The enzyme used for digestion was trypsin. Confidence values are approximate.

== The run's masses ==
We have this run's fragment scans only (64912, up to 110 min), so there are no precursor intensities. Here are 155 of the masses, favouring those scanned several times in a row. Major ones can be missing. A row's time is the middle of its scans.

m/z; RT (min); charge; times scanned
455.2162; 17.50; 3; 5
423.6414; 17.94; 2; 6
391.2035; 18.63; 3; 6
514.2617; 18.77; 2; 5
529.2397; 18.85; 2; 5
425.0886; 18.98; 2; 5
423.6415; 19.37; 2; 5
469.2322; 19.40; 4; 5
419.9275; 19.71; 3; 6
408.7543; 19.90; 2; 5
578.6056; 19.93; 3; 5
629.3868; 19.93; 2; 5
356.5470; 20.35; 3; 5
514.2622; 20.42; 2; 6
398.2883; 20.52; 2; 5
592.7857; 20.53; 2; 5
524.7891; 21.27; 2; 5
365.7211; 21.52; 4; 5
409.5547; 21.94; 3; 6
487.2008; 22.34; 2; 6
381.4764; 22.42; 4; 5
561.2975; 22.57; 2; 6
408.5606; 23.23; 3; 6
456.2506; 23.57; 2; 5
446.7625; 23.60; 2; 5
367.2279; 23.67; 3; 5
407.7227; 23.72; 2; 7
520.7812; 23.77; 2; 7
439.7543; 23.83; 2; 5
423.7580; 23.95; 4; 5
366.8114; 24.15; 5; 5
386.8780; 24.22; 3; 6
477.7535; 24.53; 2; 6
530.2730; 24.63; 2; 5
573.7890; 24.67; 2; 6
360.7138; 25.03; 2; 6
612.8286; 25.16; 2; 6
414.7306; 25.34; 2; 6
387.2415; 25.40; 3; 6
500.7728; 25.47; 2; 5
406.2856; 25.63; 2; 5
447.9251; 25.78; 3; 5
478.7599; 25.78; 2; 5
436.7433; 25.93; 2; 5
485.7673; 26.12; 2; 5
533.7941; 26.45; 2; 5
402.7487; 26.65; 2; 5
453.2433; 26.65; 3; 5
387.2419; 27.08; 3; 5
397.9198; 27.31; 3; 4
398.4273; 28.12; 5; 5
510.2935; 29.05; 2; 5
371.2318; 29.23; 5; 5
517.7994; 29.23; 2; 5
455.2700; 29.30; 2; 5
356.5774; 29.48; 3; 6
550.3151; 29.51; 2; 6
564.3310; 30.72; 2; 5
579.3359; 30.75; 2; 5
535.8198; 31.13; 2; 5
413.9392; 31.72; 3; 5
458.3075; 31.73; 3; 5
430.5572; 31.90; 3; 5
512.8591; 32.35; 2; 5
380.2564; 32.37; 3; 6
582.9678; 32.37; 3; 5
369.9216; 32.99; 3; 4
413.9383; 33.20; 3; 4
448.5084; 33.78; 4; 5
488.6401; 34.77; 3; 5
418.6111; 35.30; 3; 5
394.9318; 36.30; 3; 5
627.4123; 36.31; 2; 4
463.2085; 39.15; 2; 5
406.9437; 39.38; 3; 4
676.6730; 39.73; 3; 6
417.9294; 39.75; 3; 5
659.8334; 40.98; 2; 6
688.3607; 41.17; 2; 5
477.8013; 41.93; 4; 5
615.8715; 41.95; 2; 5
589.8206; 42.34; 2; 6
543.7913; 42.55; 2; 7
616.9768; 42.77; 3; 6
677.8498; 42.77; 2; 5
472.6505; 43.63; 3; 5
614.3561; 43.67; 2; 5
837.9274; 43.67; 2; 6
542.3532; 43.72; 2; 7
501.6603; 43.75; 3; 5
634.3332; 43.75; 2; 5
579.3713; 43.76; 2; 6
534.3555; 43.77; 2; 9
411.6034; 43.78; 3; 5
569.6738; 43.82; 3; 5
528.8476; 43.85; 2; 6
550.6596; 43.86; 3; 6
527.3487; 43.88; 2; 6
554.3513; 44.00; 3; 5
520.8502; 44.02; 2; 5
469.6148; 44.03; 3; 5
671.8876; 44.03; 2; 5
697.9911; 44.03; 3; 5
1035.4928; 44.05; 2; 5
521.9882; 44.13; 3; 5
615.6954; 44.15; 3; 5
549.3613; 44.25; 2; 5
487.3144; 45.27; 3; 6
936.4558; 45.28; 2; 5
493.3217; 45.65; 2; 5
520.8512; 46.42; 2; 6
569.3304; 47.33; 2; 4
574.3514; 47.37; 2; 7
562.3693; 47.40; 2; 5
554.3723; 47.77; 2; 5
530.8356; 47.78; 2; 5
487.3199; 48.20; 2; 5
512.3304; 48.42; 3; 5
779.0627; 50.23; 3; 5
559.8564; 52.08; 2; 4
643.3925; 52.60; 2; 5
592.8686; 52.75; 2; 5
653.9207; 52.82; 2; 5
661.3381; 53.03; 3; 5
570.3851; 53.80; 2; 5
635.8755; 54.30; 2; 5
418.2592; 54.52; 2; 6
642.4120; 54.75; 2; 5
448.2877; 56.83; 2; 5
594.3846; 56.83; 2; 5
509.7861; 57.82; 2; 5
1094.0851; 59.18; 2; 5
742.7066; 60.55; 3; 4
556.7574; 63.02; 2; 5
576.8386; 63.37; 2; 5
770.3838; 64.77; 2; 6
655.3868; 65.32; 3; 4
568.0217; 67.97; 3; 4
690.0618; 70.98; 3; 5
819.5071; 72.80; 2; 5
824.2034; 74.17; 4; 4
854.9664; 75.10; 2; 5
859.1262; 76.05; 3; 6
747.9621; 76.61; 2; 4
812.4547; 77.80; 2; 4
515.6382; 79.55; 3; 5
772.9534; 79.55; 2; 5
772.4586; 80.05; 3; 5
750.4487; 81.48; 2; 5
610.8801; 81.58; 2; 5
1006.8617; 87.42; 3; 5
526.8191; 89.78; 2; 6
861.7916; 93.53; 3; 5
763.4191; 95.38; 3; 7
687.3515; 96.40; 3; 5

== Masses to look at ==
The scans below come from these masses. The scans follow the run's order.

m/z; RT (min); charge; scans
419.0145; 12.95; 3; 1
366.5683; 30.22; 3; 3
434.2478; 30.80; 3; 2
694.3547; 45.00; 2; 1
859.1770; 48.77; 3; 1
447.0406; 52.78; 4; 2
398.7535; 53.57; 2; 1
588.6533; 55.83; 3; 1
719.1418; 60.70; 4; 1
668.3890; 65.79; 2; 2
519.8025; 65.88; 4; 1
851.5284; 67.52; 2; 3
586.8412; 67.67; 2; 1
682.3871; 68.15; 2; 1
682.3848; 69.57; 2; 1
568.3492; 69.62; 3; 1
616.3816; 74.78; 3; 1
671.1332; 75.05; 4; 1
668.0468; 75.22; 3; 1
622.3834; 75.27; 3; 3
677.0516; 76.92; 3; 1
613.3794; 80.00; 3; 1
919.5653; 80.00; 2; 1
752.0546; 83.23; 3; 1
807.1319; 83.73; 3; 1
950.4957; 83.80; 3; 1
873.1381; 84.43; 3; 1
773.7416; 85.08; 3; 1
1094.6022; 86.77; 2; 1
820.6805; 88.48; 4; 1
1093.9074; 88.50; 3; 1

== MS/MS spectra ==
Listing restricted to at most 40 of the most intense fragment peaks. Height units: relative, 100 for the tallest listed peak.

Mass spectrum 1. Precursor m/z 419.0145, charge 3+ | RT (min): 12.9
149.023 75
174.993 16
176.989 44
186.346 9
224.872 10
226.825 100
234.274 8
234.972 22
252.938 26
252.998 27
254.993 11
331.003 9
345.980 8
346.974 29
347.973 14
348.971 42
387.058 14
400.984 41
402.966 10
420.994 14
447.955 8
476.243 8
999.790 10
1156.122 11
Best candidate: no confident match

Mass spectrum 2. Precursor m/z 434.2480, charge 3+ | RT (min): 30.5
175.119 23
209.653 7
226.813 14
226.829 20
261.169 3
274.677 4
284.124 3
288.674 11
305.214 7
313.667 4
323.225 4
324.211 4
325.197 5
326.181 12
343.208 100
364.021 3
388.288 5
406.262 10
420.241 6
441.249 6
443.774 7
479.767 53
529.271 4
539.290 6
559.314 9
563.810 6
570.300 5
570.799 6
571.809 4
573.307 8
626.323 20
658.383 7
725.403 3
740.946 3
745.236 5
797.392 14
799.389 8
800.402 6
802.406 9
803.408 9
Best candidate: [TMTpro]-N[Deamidated]RVPADPAR
Reliability: very strong, 99%
Lower-ranked matches: n/a
Explained peaks: 175.119 is y1, 343.208 is y3, 529.271 is y5, 626.323 is y6, 313.667 is y6(2+), 441.249 is y8(2+), 420.241 is b1, 288.674 is b2(2+), 479.767 is b6(2+), 563.810 is b8(2+), 325.197 is y3-H2O, 326.181 is y3-NH3, 559.314 is b2-NH3, 658.383 is b3-NH3, 284.124 is int. PAD, 305.214 is cleaved tag

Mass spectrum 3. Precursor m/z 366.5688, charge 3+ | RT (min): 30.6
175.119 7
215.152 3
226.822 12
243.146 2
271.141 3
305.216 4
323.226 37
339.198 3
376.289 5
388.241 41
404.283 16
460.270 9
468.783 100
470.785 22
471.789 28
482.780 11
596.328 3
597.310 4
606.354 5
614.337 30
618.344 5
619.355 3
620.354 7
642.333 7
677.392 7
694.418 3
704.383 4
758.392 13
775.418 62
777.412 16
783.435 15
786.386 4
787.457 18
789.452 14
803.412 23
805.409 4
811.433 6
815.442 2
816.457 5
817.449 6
Best candidate: unknown

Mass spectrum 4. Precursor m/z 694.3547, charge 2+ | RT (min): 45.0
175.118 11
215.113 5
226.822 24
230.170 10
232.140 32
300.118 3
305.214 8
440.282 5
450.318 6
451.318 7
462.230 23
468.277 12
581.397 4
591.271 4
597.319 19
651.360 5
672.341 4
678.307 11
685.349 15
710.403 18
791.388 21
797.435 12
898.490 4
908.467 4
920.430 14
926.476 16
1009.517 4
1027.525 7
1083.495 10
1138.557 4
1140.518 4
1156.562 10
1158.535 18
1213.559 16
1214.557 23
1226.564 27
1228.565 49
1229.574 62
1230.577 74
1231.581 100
Best candidate: [TMTpro]-YELSETEGR
Reliability: very strong, 99%
Lower-ranked matches: n/a
Explained peaks: 175.118 is y1, 232.140 is y2, 462.230 is y4, 591.271 is y5, 678.307 is y6, 791.388 is y7, 920.430 is y8, 468.277 is b1, 597.319 is b2, 710.403 is b3, 797.435 is b4, 926.476 is b5, 1027.525 is b6, 1156.562 is b7, 215.113 is y2-NH3, 908.467 is b5-H2O, 1009.517 is b6-H2O, 1138.557 is b7-H2O, 440.282 is a1, 685.349 is parent-H2O(2+), 305.214 is cleaved tag

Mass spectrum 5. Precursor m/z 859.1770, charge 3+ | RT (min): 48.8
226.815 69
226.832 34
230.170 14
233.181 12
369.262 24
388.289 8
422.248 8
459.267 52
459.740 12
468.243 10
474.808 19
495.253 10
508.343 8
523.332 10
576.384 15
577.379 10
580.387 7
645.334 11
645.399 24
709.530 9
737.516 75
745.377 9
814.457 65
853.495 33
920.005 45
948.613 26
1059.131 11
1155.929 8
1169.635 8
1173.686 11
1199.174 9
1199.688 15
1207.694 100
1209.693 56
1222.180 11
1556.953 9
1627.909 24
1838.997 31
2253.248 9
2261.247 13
Best candidate: [TMTpro]-K[TMTpro]PNPPIK[TMTpro]NEADNGLR
Reliability: strong, 90%
Lower-ranked matches: n/a
Explained peaks: 459.267 is y4, 645.334 is y6, 1627.909 is y12, 814.457 is y12(2+), 1838.997 is y14, 920.005 is y14(2+), 737.516 is b1, 369.262 is b1(2+), 948.613 is b3, 474.808 is b3(2+), 523.332 is b4(2+), 1059.131 is b11(2+), 853.495 is parent-NH3(3+)

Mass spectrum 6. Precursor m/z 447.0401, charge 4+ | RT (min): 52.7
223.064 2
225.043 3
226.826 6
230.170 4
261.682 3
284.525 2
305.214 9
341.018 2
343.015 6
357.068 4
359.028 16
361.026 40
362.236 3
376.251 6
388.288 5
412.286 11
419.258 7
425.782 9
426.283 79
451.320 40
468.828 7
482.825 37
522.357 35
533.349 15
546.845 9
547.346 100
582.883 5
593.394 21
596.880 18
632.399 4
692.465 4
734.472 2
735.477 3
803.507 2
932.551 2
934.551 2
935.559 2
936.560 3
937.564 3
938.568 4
Best candidate: [TMTpro]-NK[TMTpro]LEVAAK[TMTpro]
Reliability: very strong, 99%
Lower-ranked matches: n/a
Explained peaks: 451.320 is y1, 522.357 is y2, 261.682 is y2(2+), 593.394 is y3, 692.465 is y4, 419.258 is b1, 426.283 is b2(2+), 482.825 is b3(2+), 547.346 is b4(2+), 596.880 is b5(2+), 632.399 is b6(2+), 305.214 is cleaved tag

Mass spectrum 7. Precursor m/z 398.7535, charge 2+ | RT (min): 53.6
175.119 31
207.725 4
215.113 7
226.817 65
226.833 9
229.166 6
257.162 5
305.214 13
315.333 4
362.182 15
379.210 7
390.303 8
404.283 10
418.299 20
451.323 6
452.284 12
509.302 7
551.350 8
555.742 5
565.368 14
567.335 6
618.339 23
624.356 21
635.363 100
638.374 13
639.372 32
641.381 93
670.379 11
Best candidate: no confident match

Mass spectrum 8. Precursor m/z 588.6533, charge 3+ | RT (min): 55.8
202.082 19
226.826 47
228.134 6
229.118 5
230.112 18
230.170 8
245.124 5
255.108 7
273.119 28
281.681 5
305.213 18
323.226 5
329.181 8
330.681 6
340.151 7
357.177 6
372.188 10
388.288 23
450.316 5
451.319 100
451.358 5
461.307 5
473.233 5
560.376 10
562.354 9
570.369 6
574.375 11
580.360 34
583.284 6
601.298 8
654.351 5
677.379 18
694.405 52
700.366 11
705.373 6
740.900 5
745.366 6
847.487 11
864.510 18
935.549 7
Best candidate: NSAVTQVEAGLNEK[TMTpro]
Reliability: very strong, 99%
Lower-ranked matches: n/a
Explained peaks: 451.319 is y1, 580.360 is y2, 694.405 is y3, 864.510 is y5, 935.549 is y6, 202.082 is b2, 273.119 is b3, 372.188 is b4, 473.233 is b5, 601.298 is b6, 700.366 is b7, 562.354 is y2-H2O, 281.681 is y2-H2O(2+), 677.379 is y3-NH3, 847.487 is y5-NH3, 255.108 is b3-H2O, 583.284 is b6-H2O, 245.124 is a3, 228.134 is int. QV, 229.118 is int. VE, 230.112 is int. TQ, 329.181 is int. VTQ, 357.177 is int. QVE, 305.213 is cleaved tag

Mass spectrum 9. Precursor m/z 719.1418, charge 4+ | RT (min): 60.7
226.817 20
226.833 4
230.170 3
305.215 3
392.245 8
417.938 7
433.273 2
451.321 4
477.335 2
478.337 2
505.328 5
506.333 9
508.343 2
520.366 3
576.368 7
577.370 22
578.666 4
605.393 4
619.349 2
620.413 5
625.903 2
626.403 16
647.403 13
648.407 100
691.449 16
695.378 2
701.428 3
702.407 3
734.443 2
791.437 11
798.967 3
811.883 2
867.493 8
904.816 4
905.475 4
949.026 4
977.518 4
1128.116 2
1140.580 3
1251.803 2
Best candidate: [TMTpro]-QWTAWYHETDPDK[TMTpro]K[TMTpro]R
Reliability: very strong, 99%
Lower-ranked matches: n/a
Explained peaks: 520.366 is y3(2+), 1251.803 is y5, 626.403 is y5(2+), 417.938 is y5(3+), 734.443 is y7(2+), 798.967 is y8(2+), 867.493 is y9(2+), 578.666 is y9(3+), 949.026 is y10(2+), 1128.116 is y13(2+), 433.273 is b1, 619.349 is b2, 791.437 is b4, 977.518 is b5, 1140.580 is b6, 811.883 is b10(2+), 305.215 is cleaved tag

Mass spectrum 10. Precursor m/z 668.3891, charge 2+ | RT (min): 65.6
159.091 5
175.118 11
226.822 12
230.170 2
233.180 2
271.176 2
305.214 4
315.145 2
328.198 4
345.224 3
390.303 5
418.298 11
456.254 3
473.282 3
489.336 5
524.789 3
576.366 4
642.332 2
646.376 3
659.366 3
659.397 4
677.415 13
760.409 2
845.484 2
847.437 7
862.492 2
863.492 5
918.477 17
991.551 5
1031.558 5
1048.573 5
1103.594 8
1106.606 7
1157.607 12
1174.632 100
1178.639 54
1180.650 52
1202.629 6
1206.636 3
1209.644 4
Best candidate: [TMTpro]-LASTWQGIR
Reliability: very strong, 99%
Lower-ranked matches: n/a
Explained peaks: 175.118 is y1, 345.224 is y3, 473.282 is y4, 659.366 is y5, 760.409 is y6, 847.437 is y7, 918.477 is y8, 418.298 is b1, 489.336 is b2, 576.366 is b3, 677.415 is b4, 863.492 is b5, 991.551 is b6, 1048.573 is b7, 271.176 is y2-NH3, 328.198 is y3-NH3, 456.254 is y4-NH3, 642.332 is y5-NH3, 659.397 is b4-H2O, 845.484 is b5-H2O, 390.303 is a1, 159.091 is imm(W), 305.214 is cleaved tag

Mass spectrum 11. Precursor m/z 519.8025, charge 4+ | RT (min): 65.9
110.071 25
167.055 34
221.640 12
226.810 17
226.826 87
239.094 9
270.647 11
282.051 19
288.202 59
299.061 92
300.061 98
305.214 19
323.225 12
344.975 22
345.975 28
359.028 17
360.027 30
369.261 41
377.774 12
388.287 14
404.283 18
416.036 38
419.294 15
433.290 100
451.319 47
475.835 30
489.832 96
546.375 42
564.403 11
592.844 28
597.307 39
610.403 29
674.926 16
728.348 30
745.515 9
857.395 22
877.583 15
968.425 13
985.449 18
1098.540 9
Best candidate: [TMTpro]-K[TMTpro]QLLQEMGHDLR
Reliability: very strong, 99%
Lower-ranked matches: n/a
Explained peaks: 288.202 is y2, 270.647 is y4(2+), 597.307 is y5, 728.348 is y6, 857.395 is y7, 985.449 is y8, 1098.540 is y9, 369.261 is b1(2+), 433.290 is b2(2+), 489.832 is b3(2+), 546.375 is b4(2+), 610.403 is b5(2+), 674.926 is b6(2+), 968.425 is y8-NH3, 110.071 is imm(H), 305.214 is cleaved tag

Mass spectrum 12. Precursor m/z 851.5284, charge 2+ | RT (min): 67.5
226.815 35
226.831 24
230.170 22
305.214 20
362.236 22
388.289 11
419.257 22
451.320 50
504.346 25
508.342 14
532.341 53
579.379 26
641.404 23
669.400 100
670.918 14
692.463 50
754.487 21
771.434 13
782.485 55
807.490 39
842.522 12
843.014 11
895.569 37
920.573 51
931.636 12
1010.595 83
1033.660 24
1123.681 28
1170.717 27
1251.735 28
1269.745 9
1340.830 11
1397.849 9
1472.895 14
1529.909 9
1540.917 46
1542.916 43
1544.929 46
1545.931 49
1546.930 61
Best candidate: [TMTpro]-GGIHIIDLQK[TMTpro]
Reliability: very strong, 99%
Lower-ranked matches: n/a
Explained peaks: 451.320 is y1, 579.379 is y2, 692.463 is y3, 807.490 is y4, 920.573 is y5, 1033.660 is y6, 1170.717 is y7, 1340.830 is y9, 670.918 is y9(2+), 362.236 is b1, 419.257 is b2, 532.341 is b3, 669.400 is b4, 782.485 is b5, 895.569 is b6, 1010.595 is b7, 1123.681 is b8, 1251.735 is b9, 504.346 is a3, 641.404 is a4, 754.487 is a5, 842.522 is parent-H2O(2+), 843.014 is parent-NH3(2+), 305.214 is cleaved tag

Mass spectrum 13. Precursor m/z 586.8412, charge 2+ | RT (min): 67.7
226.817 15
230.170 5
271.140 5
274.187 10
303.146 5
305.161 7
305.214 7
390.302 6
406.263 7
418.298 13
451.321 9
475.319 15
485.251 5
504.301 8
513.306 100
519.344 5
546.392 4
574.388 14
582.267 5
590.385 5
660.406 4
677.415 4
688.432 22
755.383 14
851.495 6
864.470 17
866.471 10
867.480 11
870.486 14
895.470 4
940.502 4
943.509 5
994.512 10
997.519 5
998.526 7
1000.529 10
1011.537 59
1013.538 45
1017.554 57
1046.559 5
Best candidate: [TMTpro]-IGVNYRF
Reliability: strong, 90%
Lower-ranked matches: [TMTpro]-LGVNYRF (very weak, 5%)
Explained peaks, taking the likeliest candidate: 485.251 is y3, 755.383 is y6, 418.298 is b1, 475.319 is b2, 574.388 is b3, 688.432 is b4, 851.495 is b5, 504.301 is b6(2+), 305.161 is y2-NH3, 582.267 is y4-NH3, 390.302 is a1, 546.392 is a3, 271.140 is int. GVN, 305.214 is cleaved tag

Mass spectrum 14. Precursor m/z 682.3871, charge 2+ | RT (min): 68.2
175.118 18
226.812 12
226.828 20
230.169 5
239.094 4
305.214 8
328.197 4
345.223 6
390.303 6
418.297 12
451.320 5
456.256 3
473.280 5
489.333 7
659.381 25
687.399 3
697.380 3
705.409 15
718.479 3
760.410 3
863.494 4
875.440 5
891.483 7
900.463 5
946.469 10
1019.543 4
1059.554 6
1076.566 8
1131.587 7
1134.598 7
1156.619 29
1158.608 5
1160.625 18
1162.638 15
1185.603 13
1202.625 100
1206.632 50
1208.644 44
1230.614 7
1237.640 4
Compared with scan 10, the neutral mass is about 28.00 Da heavier. The peaks in common include that scan's b1, b2, y1, y3, y4 and y6. Shifted by that mass: that scan's b4 to 705.409, b5 to 891.483, b6 to 1019.543, b7 to 1076.566, y7 to 875.440.
Best candidate: [TMTpro]-LAS[Formyl]TWQGIR
Reliability: strong, 85%
Lower-ranked matches: something else (very weak, 15%)
Explained peaks: 175.118 is y1, 345.223 is y3, 473.280 is y4, 760.410 is y6, 875.440 is y7, 946.469 is y8, 418.297 is b1, 489.333 is b2, 705.409 is b4, 891.483 is b5, 1019.543 is b6, 1076.566 is b7, 328.197 is y3-NH3, 456.256 is y4-NH3, 687.399 is b4-H2O, 390.303 is a1, 863.494 is a5, 305.214 is cleaved tag

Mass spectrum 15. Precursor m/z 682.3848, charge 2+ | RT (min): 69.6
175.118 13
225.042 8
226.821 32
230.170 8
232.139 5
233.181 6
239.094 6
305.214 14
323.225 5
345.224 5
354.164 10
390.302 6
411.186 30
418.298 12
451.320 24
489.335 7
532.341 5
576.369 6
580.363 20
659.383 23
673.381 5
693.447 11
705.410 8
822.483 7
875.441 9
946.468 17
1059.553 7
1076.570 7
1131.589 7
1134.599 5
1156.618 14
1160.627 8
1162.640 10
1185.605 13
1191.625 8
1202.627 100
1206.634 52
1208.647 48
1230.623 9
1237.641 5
The same precursor as scan 14. A modification may sit on another residue here, which would move the fragments between the two sites. The peaks in common include scan 14's b1, b2, b4, b7, y1, y3, y7 and y8.
Best candidate: [TMTpro]-LAST[Formyl]WQGIR
Reliability: moderate, 80%
Lower-ranked matches: [TMTpro]-LAS[Formyl]TWQGIR (very weak, 5%)
Explained peaks, taking the likeliest candidate: 175.118 is y1, 345.224 is y3, 875.441 is y7, 946.468 is y8, 418.298 is b1, 489.335 is b2, 576.369 is b3, 705.410 is b4, 1076.570 is b7, 390.302 is a1, 673.381 is parent-H2O(2+), 305.214 is cleaved tag

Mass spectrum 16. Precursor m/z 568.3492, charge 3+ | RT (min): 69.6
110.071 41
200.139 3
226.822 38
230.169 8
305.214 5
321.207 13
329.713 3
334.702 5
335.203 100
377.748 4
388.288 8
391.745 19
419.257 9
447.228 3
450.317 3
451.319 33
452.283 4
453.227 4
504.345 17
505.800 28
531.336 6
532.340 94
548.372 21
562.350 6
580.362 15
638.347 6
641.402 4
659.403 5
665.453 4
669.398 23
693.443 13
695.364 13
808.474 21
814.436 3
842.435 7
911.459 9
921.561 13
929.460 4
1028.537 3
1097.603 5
Relative to scan 12, this peptide measures about 0.98 Da heavier. The peaks in common include that scan's b2, b3, b4 and y1. Moved by the same mass: that scan's y2 to 580.362, y3 to 693.443, y4 to 808.474, y5 to 921.561.
Best candidate: [TMTpro]-GGIHIIDLQ[Deamidated]K[TMTpro]
Reliability: very strong, 99%
Lower-ranked matches: n/a
Explained peaks: 451.319 is y1, 580.362 is y2, 693.443 is y3, 808.474 is y4, 921.561 is y5, 419.257 is b2, 532.340 is b3, 669.398 is b4, 335.203 is b4(2+), 391.745 is b5(2+), 505.800 is b7(2+), 562.350 is y2-H2O, 504.345 is a3, 641.402 is a4, 110.071 is imm(H), 305.214 is cleaved tag

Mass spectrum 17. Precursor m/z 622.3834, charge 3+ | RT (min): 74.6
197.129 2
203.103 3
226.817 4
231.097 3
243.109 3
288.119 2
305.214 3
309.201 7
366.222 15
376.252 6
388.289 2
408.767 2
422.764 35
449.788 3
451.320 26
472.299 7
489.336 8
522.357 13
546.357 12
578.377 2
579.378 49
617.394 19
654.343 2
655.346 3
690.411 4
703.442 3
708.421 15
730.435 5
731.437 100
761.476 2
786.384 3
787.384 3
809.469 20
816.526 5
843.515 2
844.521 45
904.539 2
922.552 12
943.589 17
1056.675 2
Best candidate: [TMTpro]-ALGANLVLTEGAK[TMTpro]
Reliability: very strong, 99%
Lower-ranked matches: n/a
Explained peaks: 451.320 is y1, 522.357 is y2, 579.378 is y3, 708.421 is y4, 809.469 is y5, 922.552 is y6, 376.252 is b1, 489.336 is b2, 546.357 is b3, 617.394 is b4, 731.437 is b5, 844.521 is b6, 943.589 is b7, 1056.675 is b8, 690.411 is y4-H2O, 904.539 is y6-H2O, 703.442 is a5, 816.526 is a6, 203.103 is int. TE-CO, 231.097 is int. TE, 243.109 is int. GAN, 288.119 is int. TEG, 305.214 is cleaved tag

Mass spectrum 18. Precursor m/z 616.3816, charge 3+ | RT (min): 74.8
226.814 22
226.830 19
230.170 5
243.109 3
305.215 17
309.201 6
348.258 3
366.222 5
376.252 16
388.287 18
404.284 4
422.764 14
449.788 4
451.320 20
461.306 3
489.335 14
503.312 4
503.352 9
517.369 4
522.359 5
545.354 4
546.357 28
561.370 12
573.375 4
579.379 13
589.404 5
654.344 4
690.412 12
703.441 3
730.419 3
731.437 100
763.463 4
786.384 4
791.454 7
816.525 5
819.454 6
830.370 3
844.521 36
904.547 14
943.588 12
Compared with scan 17, this peptide measures about 18.01 Da lighter. Recurring here: that scan's b2, b3, b5, b6, b7, y1, y2 and y3. Shifted by that mass: that scan's y4 to 690.412, y5 to 791.454, y6 to 904.547.
Best candidate: [TMTpro]-ALGANLVLTE[Dehydrated]GAK[TMTpro]
Reliability: weak, 50%
Lower-ranked matches: [TMTpro]-ALGANLVLT[Dehydrated]EGAK[TMTpro] (very weak, 35%)
Explained peaks, taking the likeliest candidate: 451.320 is y1, 522.359 is y2, 579.379 is y3, 690.412 is y4, 791.454 is y5, 904.547 is y6, 376.252 is b1, 489.335 is b2, 546.357 is b3, 731.437 is b5, 844.521 is b6, 943.588 is b7, 561.370 is y3-H2O, 348.258 is a1, 703.441 is a5, 816.525 is a6, 243.109 is int. GAN, 305.215 is cleaved tag

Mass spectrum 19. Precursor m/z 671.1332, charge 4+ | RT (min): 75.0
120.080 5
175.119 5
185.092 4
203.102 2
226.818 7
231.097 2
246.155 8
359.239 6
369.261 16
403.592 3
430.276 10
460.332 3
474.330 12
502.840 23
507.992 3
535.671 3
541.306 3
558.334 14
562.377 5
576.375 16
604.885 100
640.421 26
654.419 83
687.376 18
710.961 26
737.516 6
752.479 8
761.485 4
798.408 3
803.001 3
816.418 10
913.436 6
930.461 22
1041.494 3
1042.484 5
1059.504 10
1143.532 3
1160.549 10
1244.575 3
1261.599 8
Best candidate: [TMTpro]-K[TMTpro]PIGFGVLTTENEEQALAR
Reliability: very strong, 99%
Lower-ranked matches: n/a
Explained peaks: 175.119 is y1, 246.155 is y2, 359.239 is y3, 430.276 is y4, 558.334 is y5, 687.376 is y6, 816.418 is y7, 930.461 is y8, 1059.504 is y9, 1160.549 is y10, 1261.599 is y11, 737.516 is b1, 369.261 is b1(2+), 474.330 is b3(2+), 502.840 is b4(2+), 576.375 is b5(2+), 604.885 is b6(2+), 654.419 is b7(2+), 710.961 is b8(2+), 761.485 is b9(2+), 541.306 is y5-NH3, 798.408 is y7-H2O, 913.436 is y8-NH3, 1041.494 is y9-H2O, 1042.484 is y9-NH3, 1143.532 is y10-NH3, 1244.575 is y11-NH3, 752.479 is b9-H2O(2+), 803.001 is b10-H2O(2+), 185.092 is int. TT-H2O, 203.102 is int. TT, 231.097 is int. TE, 120.080 is imm(F)

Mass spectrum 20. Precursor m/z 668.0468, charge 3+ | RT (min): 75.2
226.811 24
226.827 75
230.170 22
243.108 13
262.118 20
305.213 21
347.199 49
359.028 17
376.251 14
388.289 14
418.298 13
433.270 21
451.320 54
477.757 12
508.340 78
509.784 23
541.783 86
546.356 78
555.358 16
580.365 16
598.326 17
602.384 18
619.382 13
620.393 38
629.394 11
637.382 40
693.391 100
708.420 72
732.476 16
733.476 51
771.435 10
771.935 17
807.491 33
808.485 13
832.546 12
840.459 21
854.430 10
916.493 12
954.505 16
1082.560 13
Best candidate: [TMTpro]-AGLM[Oxidation]FNQLVAEGK[TMTpro]
Reliability: very strong, 99%
Lower-ranked matches: n/a
Explained peaks: 451.320 is y1, 508.340 is y2, 637.382 is y3, 708.420 is y4, 807.491 is y5, 376.251 is b1, 433.270 is b2, 546.356 is b3, 693.391 is b4, 840.459 is b5, 954.505 is b6, 1082.560 is b7, 629.394 is b4-CH4SO, 243.108 is int. NQ, 262.118 is int. FN, 305.213 is cleaved tag

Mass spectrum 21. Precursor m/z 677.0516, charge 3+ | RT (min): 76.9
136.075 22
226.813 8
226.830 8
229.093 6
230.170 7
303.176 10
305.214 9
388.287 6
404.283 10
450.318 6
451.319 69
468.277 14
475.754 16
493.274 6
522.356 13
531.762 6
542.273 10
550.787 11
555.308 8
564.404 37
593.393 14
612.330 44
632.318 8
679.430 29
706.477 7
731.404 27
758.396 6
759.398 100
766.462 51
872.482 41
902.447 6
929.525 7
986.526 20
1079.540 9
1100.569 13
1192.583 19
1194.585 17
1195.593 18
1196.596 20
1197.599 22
Best candidate: [TMTpro]-VFNNNGEMLIAAK[TMTpro]
Reliability: very strong, 99%
Lower-ranked matches: n/a
Explained peaks: 451.319 is y1, 522.356 is y2, 593.393 is y3, 706.477 is y4, 404.283 is b1, 1079.540 is b7, 1192.583 is b8-H2O, 305.214 is cleaved tag

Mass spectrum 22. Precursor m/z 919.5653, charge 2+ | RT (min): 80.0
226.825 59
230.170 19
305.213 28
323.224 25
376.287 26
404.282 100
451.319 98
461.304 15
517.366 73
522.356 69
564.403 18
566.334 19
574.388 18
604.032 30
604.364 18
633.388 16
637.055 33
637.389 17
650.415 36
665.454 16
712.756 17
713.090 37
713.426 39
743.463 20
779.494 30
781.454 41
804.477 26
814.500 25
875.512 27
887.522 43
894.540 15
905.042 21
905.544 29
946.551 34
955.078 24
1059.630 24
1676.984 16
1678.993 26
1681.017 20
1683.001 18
Best candidate: [TMTpro]-VGLTEAAINTLK[TMTpro]
Reliability: strong, 95%
Lower-ranked matches: n/a
Explained peaks: 451.319 is y1, 564.403 is y2, 665.454 is y3, 779.494 is y4, 404.282 is b1, 461.304 is b2, 574.388 is b3, 804.477 is b5, 875.512 is b6, 946.551 is b7, 1059.630 is b8, 376.287 is a1, 305.213 is cleaved tag

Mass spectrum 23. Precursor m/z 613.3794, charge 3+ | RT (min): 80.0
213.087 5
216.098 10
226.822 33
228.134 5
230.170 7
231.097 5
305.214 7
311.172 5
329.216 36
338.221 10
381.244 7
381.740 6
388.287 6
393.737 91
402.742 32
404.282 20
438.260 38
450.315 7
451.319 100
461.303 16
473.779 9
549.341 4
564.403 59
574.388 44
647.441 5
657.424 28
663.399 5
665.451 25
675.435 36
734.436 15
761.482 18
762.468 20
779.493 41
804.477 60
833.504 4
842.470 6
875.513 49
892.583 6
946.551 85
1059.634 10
The same neutral mass as scan 22, in a different charge state and at about the same time. The peaks in common include scan 22's b5, b6, b7, b8, y1, y2, y3 and y4.
Best candidate: [TMTpro]-VGLTEAAINTLK[TMTpro]
Reliability: very strong, 99%
Lower-ranked matches: n/a
Explained peaks: 451.319 is y1, 564.403 is y2, 665.451 is y3, 779.493 is y4, 892.583 is y5, 404.282 is b1, 461.303 is b2, 574.388 is b3, 675.435 is b4, 804.477 is b5, 875.513 is b6, 946.551 is b7, 1059.634 is b8, 647.441 is y3-H2O, 761.482 is y4-H2O, 762.468 is y4-NH3, 381.244 is y4-H2O(2+), 381.740 is y4-NH3(2+), 657.424 is b4-H2O, 213.087 is int. TE-H2O, 216.098 is int. NT, 228.134 is int. IN, 231.097 is int. TE, 305.214 is cleaved tag

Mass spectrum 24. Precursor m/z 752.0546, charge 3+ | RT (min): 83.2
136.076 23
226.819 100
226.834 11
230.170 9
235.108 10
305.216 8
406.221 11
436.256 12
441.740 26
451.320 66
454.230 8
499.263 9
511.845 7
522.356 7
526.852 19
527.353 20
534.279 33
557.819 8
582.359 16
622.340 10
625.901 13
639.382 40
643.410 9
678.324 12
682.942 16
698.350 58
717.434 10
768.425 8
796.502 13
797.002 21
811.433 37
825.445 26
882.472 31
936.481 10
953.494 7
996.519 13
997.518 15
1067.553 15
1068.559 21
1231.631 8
Best candidate: [TMTpro]-MFDLANAYAQGEGMK[TMTpro]
Reliability: very strong, 99%
Lower-ranked matches: n/a
Explained peaks: 451.320 is y1, 582.359 is y2, 639.382 is y3, 768.425 is y4, 825.445 is y5, 436.256 is b1, 698.350 is b3, 811.433 is b4, 882.472 is b5, 996.519 is b6, 1067.553 is b7, 936.481 is y6-NH3, 235.108 is int. AY, 136.076 is imm(Y), 305.216 is cleaved tag, 997.518 is b6+i

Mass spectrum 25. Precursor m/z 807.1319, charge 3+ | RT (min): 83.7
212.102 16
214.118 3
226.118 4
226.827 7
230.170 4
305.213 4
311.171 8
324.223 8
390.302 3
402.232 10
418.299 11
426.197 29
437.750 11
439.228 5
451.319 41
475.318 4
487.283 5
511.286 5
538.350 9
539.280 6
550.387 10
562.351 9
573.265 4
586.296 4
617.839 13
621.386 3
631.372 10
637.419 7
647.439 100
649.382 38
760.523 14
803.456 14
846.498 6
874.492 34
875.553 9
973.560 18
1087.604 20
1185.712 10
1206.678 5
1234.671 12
Best candidate: [TMTpro]-IGSSPGAVNFPNVDLPVK[TMTpro]
Reliability: very strong, 99%
Lower-ranked matches: n/a
Explained peaks: 451.319 is y1, 550.387 is y2, 647.439 is y3, 324.223 is y3(2+), 760.523 is y4, 875.553 is y5, 1185.712 is y8, 418.299 is b1, 475.318 is b2, 562.351 is b3, 649.382 is b4, 803.456 is b6, 874.492 is b7, 973.560 is b8, 1087.604 is b9, 1234.671 is b10, 631.372 is b4-H2O, 390.302 is a1, 621.386 is a4, 846.498 is a7, 1206.678 is a10, 212.102 is int. PN, 214.118 is int. VN, 226.118 is int. PGA, 311.171 is int. PNV, 426.197 is int. PNVD, 439.228 is int. PGAVN, 539.280 is int. PNVDL, 586.296 is int. PGAVNF, 305.213 is cleaved tag

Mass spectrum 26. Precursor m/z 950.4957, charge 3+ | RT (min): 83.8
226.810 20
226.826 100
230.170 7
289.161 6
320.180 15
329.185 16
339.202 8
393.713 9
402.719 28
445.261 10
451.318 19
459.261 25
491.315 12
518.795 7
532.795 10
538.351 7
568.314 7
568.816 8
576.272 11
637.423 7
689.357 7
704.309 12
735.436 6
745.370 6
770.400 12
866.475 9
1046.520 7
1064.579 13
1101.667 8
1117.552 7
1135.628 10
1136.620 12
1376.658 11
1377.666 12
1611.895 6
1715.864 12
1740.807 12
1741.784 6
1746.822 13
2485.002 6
Best candidate: [TMTpro]-NHTFLFAPLQGTTAEEVLSAQDR
Reliability: strong, 90%
Lower-ranked matches: n/a
Explained peaks: 576.272 is y5, 689.357 is y6, 1117.552 is y10, 1376.658 is y13, 329.185 is b3(2+), 402.719 is b4(2+), 459.261 is b5(2+), 1064.579 is b6, 532.795 is b6(2+), 1135.628 is b7, 568.314 is b7(2+), 320.180 is b3-H2O(2+), 393.713 is b4-H2O(2+), 339.202 is int. PLQ, 568.816 is b7(2+)+i, 1377.666 is y13+i

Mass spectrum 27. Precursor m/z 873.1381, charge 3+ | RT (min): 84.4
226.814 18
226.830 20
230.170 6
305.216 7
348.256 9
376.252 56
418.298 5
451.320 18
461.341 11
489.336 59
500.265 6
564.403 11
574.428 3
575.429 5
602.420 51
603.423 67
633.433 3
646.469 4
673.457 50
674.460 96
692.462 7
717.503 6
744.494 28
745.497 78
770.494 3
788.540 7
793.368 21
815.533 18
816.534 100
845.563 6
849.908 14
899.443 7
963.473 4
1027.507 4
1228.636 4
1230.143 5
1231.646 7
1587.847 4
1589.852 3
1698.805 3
Best candidate: [TMTpro]-YYRPDMYYELVQQIK[TMTpro]
Reliability: strong, 90%
Lower-ranked matches: n/a
Explained peaks: 451.320 is y1, 564.403 is y2, 692.462 is y3, 500.265 is b5(2+), 793.368 is b9(2+), 1698.805 is b10, 849.908 is b10(2+), 899.443 is b11(2+), 963.473 is b12(2+), 1027.507 is b13(2+), 305.216 is cleaved tag

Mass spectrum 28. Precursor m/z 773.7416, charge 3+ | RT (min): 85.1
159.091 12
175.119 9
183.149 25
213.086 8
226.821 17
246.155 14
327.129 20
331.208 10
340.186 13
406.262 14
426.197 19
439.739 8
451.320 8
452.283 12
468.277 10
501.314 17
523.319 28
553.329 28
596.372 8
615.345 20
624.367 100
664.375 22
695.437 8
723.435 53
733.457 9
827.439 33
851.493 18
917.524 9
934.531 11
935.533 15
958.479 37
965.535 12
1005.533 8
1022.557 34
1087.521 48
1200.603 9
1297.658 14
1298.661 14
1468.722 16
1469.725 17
Best candidate: [TMTpro]-TFAVQGGGPIEMYYGLGVR
Reliability: very strong, 99%
Lower-ranked matches: n/a
Explained peaks: 175.119 is y1, 331.208 is y3, 501.314 is y5, 664.375 is y6, 827.439 is y7, 958.479 is y8, 1087.521 is y9, 1200.603 is y10, 1297.658 is y11, 1468.722 is y14, 406.262 is b1, 553.329 is b2, 624.367 is b3, 723.435 is b4, 851.493 is b5, 965.535 is b7, 1022.557 is b8, 1005.533 is b8-NH3, 596.372 is a3, 695.437 is a4, 340.186 is int. PIE, 1298.661 is y11+i, 1469.725 is y14+i

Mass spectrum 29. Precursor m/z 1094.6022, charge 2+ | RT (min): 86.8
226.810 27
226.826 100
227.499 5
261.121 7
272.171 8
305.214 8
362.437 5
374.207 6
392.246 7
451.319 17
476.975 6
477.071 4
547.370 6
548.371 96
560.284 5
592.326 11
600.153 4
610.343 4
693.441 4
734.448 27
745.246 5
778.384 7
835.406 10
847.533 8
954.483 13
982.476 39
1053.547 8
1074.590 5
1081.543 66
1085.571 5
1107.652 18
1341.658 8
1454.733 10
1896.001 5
Best candidate: no confident match

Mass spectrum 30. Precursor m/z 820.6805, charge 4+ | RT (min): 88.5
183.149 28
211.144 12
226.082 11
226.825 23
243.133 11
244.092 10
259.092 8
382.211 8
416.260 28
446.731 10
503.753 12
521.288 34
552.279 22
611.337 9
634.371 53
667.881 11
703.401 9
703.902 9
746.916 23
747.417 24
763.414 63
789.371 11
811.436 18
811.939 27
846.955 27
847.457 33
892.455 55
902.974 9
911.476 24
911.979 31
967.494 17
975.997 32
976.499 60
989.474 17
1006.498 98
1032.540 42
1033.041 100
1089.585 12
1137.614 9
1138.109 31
Best candidate: [TMTpro]-SELEENPILEEAESALK[TMTpro]EEDLQR
Reliability: very strong, 99%
Lower-ranked matches: n/a
Explained peaks: 416.260 is y3, 789.371 is y6, 611.337 is y7(2+), 667.881 is y8(2+), 703.401 is y9(2+), 746.916 is y10(2+), 811.436 is y11(2+), 846.955 is y12(2+), 911.476 is y13(2+), 975.997 is y14(2+), 1032.540 is y15(2+), 1137.614 is y17(2+), 521.288 is b2, 634.371 is b3, 763.414 is b4, 892.455 is b5, 1006.498 is b6, 989.474 is b6-NH3, 183.149 is int. PI-CO, 211.144 is int. PI, 226.082 is int. EN-H2O, 243.133 is int. EL, 244.092 is int. EN, 259.092 is int. EE, 703.902 is y9(2+)+i, 747.417 is y10(2+)+i, 811.939 is y11(2+)+i, 847.457 is y12(2+)+i, 911.979 is y13(2+)+i, 976.499 is y14(2+)+i, 1033.041 is y15(2+)+i

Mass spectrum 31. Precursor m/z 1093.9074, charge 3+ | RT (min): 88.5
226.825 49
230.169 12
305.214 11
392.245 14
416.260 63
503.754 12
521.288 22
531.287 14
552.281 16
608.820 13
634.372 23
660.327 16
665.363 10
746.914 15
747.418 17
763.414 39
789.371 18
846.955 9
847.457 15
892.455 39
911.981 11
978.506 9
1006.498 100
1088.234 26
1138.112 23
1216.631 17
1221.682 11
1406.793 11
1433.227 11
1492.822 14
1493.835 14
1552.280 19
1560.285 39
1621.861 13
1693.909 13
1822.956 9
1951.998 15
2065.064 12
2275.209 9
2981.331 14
Same neutral mass as scan 30, in a different charge state and at about the same time. Shared peaks include that scan's b3, b4, b5, b6, y3, y6, y10(2+) and y12(2+).
Best candidate: [TMTpro]-SELEENPILEEAESALK[TMTpro]EEDLQR
Reliability: very strong, 99%
Lower-ranked matches: n/a
Explained peaks: 416.260 is y3, 531.287 is y4, 660.327 is y5, 789.371 is y6, 1221.682 is y7, 1492.822 is y10, 746.914 is y10(2+), 1621.861 is y11, 846.955 is y12(2+), 392.245 is b1, 521.288 is b2, 634.372 is b3, 763.414 is b4, 892.455 is b5, 1006.498 is b6, 1216.631 is b8, 978.506 is a6, 1088.234 is parent-NH3(3+), 305.214 is cleaved tag, 747.418 is y10(2+)+i, 847.457 is y12(2+)+i, 1493.835 is y10+i

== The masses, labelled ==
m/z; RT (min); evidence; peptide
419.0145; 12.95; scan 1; unknown
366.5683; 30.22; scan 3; unknown
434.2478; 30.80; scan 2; [TMTpro]-N[Deamidated]RVPADPAR
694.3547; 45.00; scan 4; [TMTpro]-YELSETEGR
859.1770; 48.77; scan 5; [TMTpro]-K[TMTpro]PNPPIK[TMTpro]NEADNGLR
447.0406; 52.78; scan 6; [TMTpro]-NK[TMTpro]LEVAAK[TMTpro]
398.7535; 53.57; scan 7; unknown
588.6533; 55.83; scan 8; NSAVTQVEAGLNEK[TMTpro]
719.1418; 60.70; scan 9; [TMTpro]-QWTAWYHETDPDK[TMTpro]K[TMTpro]R
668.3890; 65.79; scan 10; [TMTpro]-LASTWQGIR
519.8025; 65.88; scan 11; [TMTpro]-K[TMTpro]QLLQEMGHDLR
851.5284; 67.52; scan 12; [TMTpro]-GGIHIIDLQK[TMTpro]
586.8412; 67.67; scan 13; [TMTpro]-IGVNYRF
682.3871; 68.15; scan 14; [TMTpro]-LAS[Formyl]TWQGIR
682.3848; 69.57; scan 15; [TMTpro]-LAST[Formyl]WQGIR (site uncertain)
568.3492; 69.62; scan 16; [TMTpro]-GGIHIIDLQ[Deamidated]K[TMTpro]
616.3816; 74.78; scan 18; [TMTpro]-ALGANLVLTE[Dehydrated]GAK[TMTpro] (site uncertain)
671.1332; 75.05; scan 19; [TMTpro]-K[TMTpro]PIGFGVLTTENEEQALAR
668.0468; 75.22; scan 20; [TMTpro]-AGLM[Oxidation]FNQLVAEGK[TMTpro]
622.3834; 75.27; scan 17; [TMTpro]-ALGANLVLTEGAK[TMTpro]
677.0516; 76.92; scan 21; [TMTpro]-VFNNNGEMLIAAK[TMTpro]
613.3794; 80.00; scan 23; [TMTpro]-VGLTEAAINTLK[TMTpro]
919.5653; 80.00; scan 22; [TMTpro]-VGLTEAAINTLK[TMTpro]
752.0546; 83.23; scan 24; [TMTpro]-MFDLANAYAQGEGMK[TMTpro]
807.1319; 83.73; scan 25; [TMTpro]-IGSSPGAVNFPNVDLPVK[TMTpro]
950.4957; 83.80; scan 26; [TMTpro]-NHTFLFAPLQGTTAEEVLSAQDR
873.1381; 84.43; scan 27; [TMTpro]-YYRPDMYYELVQQIK[TMTpro]
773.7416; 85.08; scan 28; [TMTpro]-TFAVQGGGPIEMYYGLGVR
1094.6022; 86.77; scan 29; unknown
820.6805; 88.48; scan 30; [TMTpro]-SELEENPILEEAESALK[TMTpro]EEDLQR
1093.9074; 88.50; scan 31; [TMTpro]-SELEENPILEEAESALK[TMTpro]EEDLQR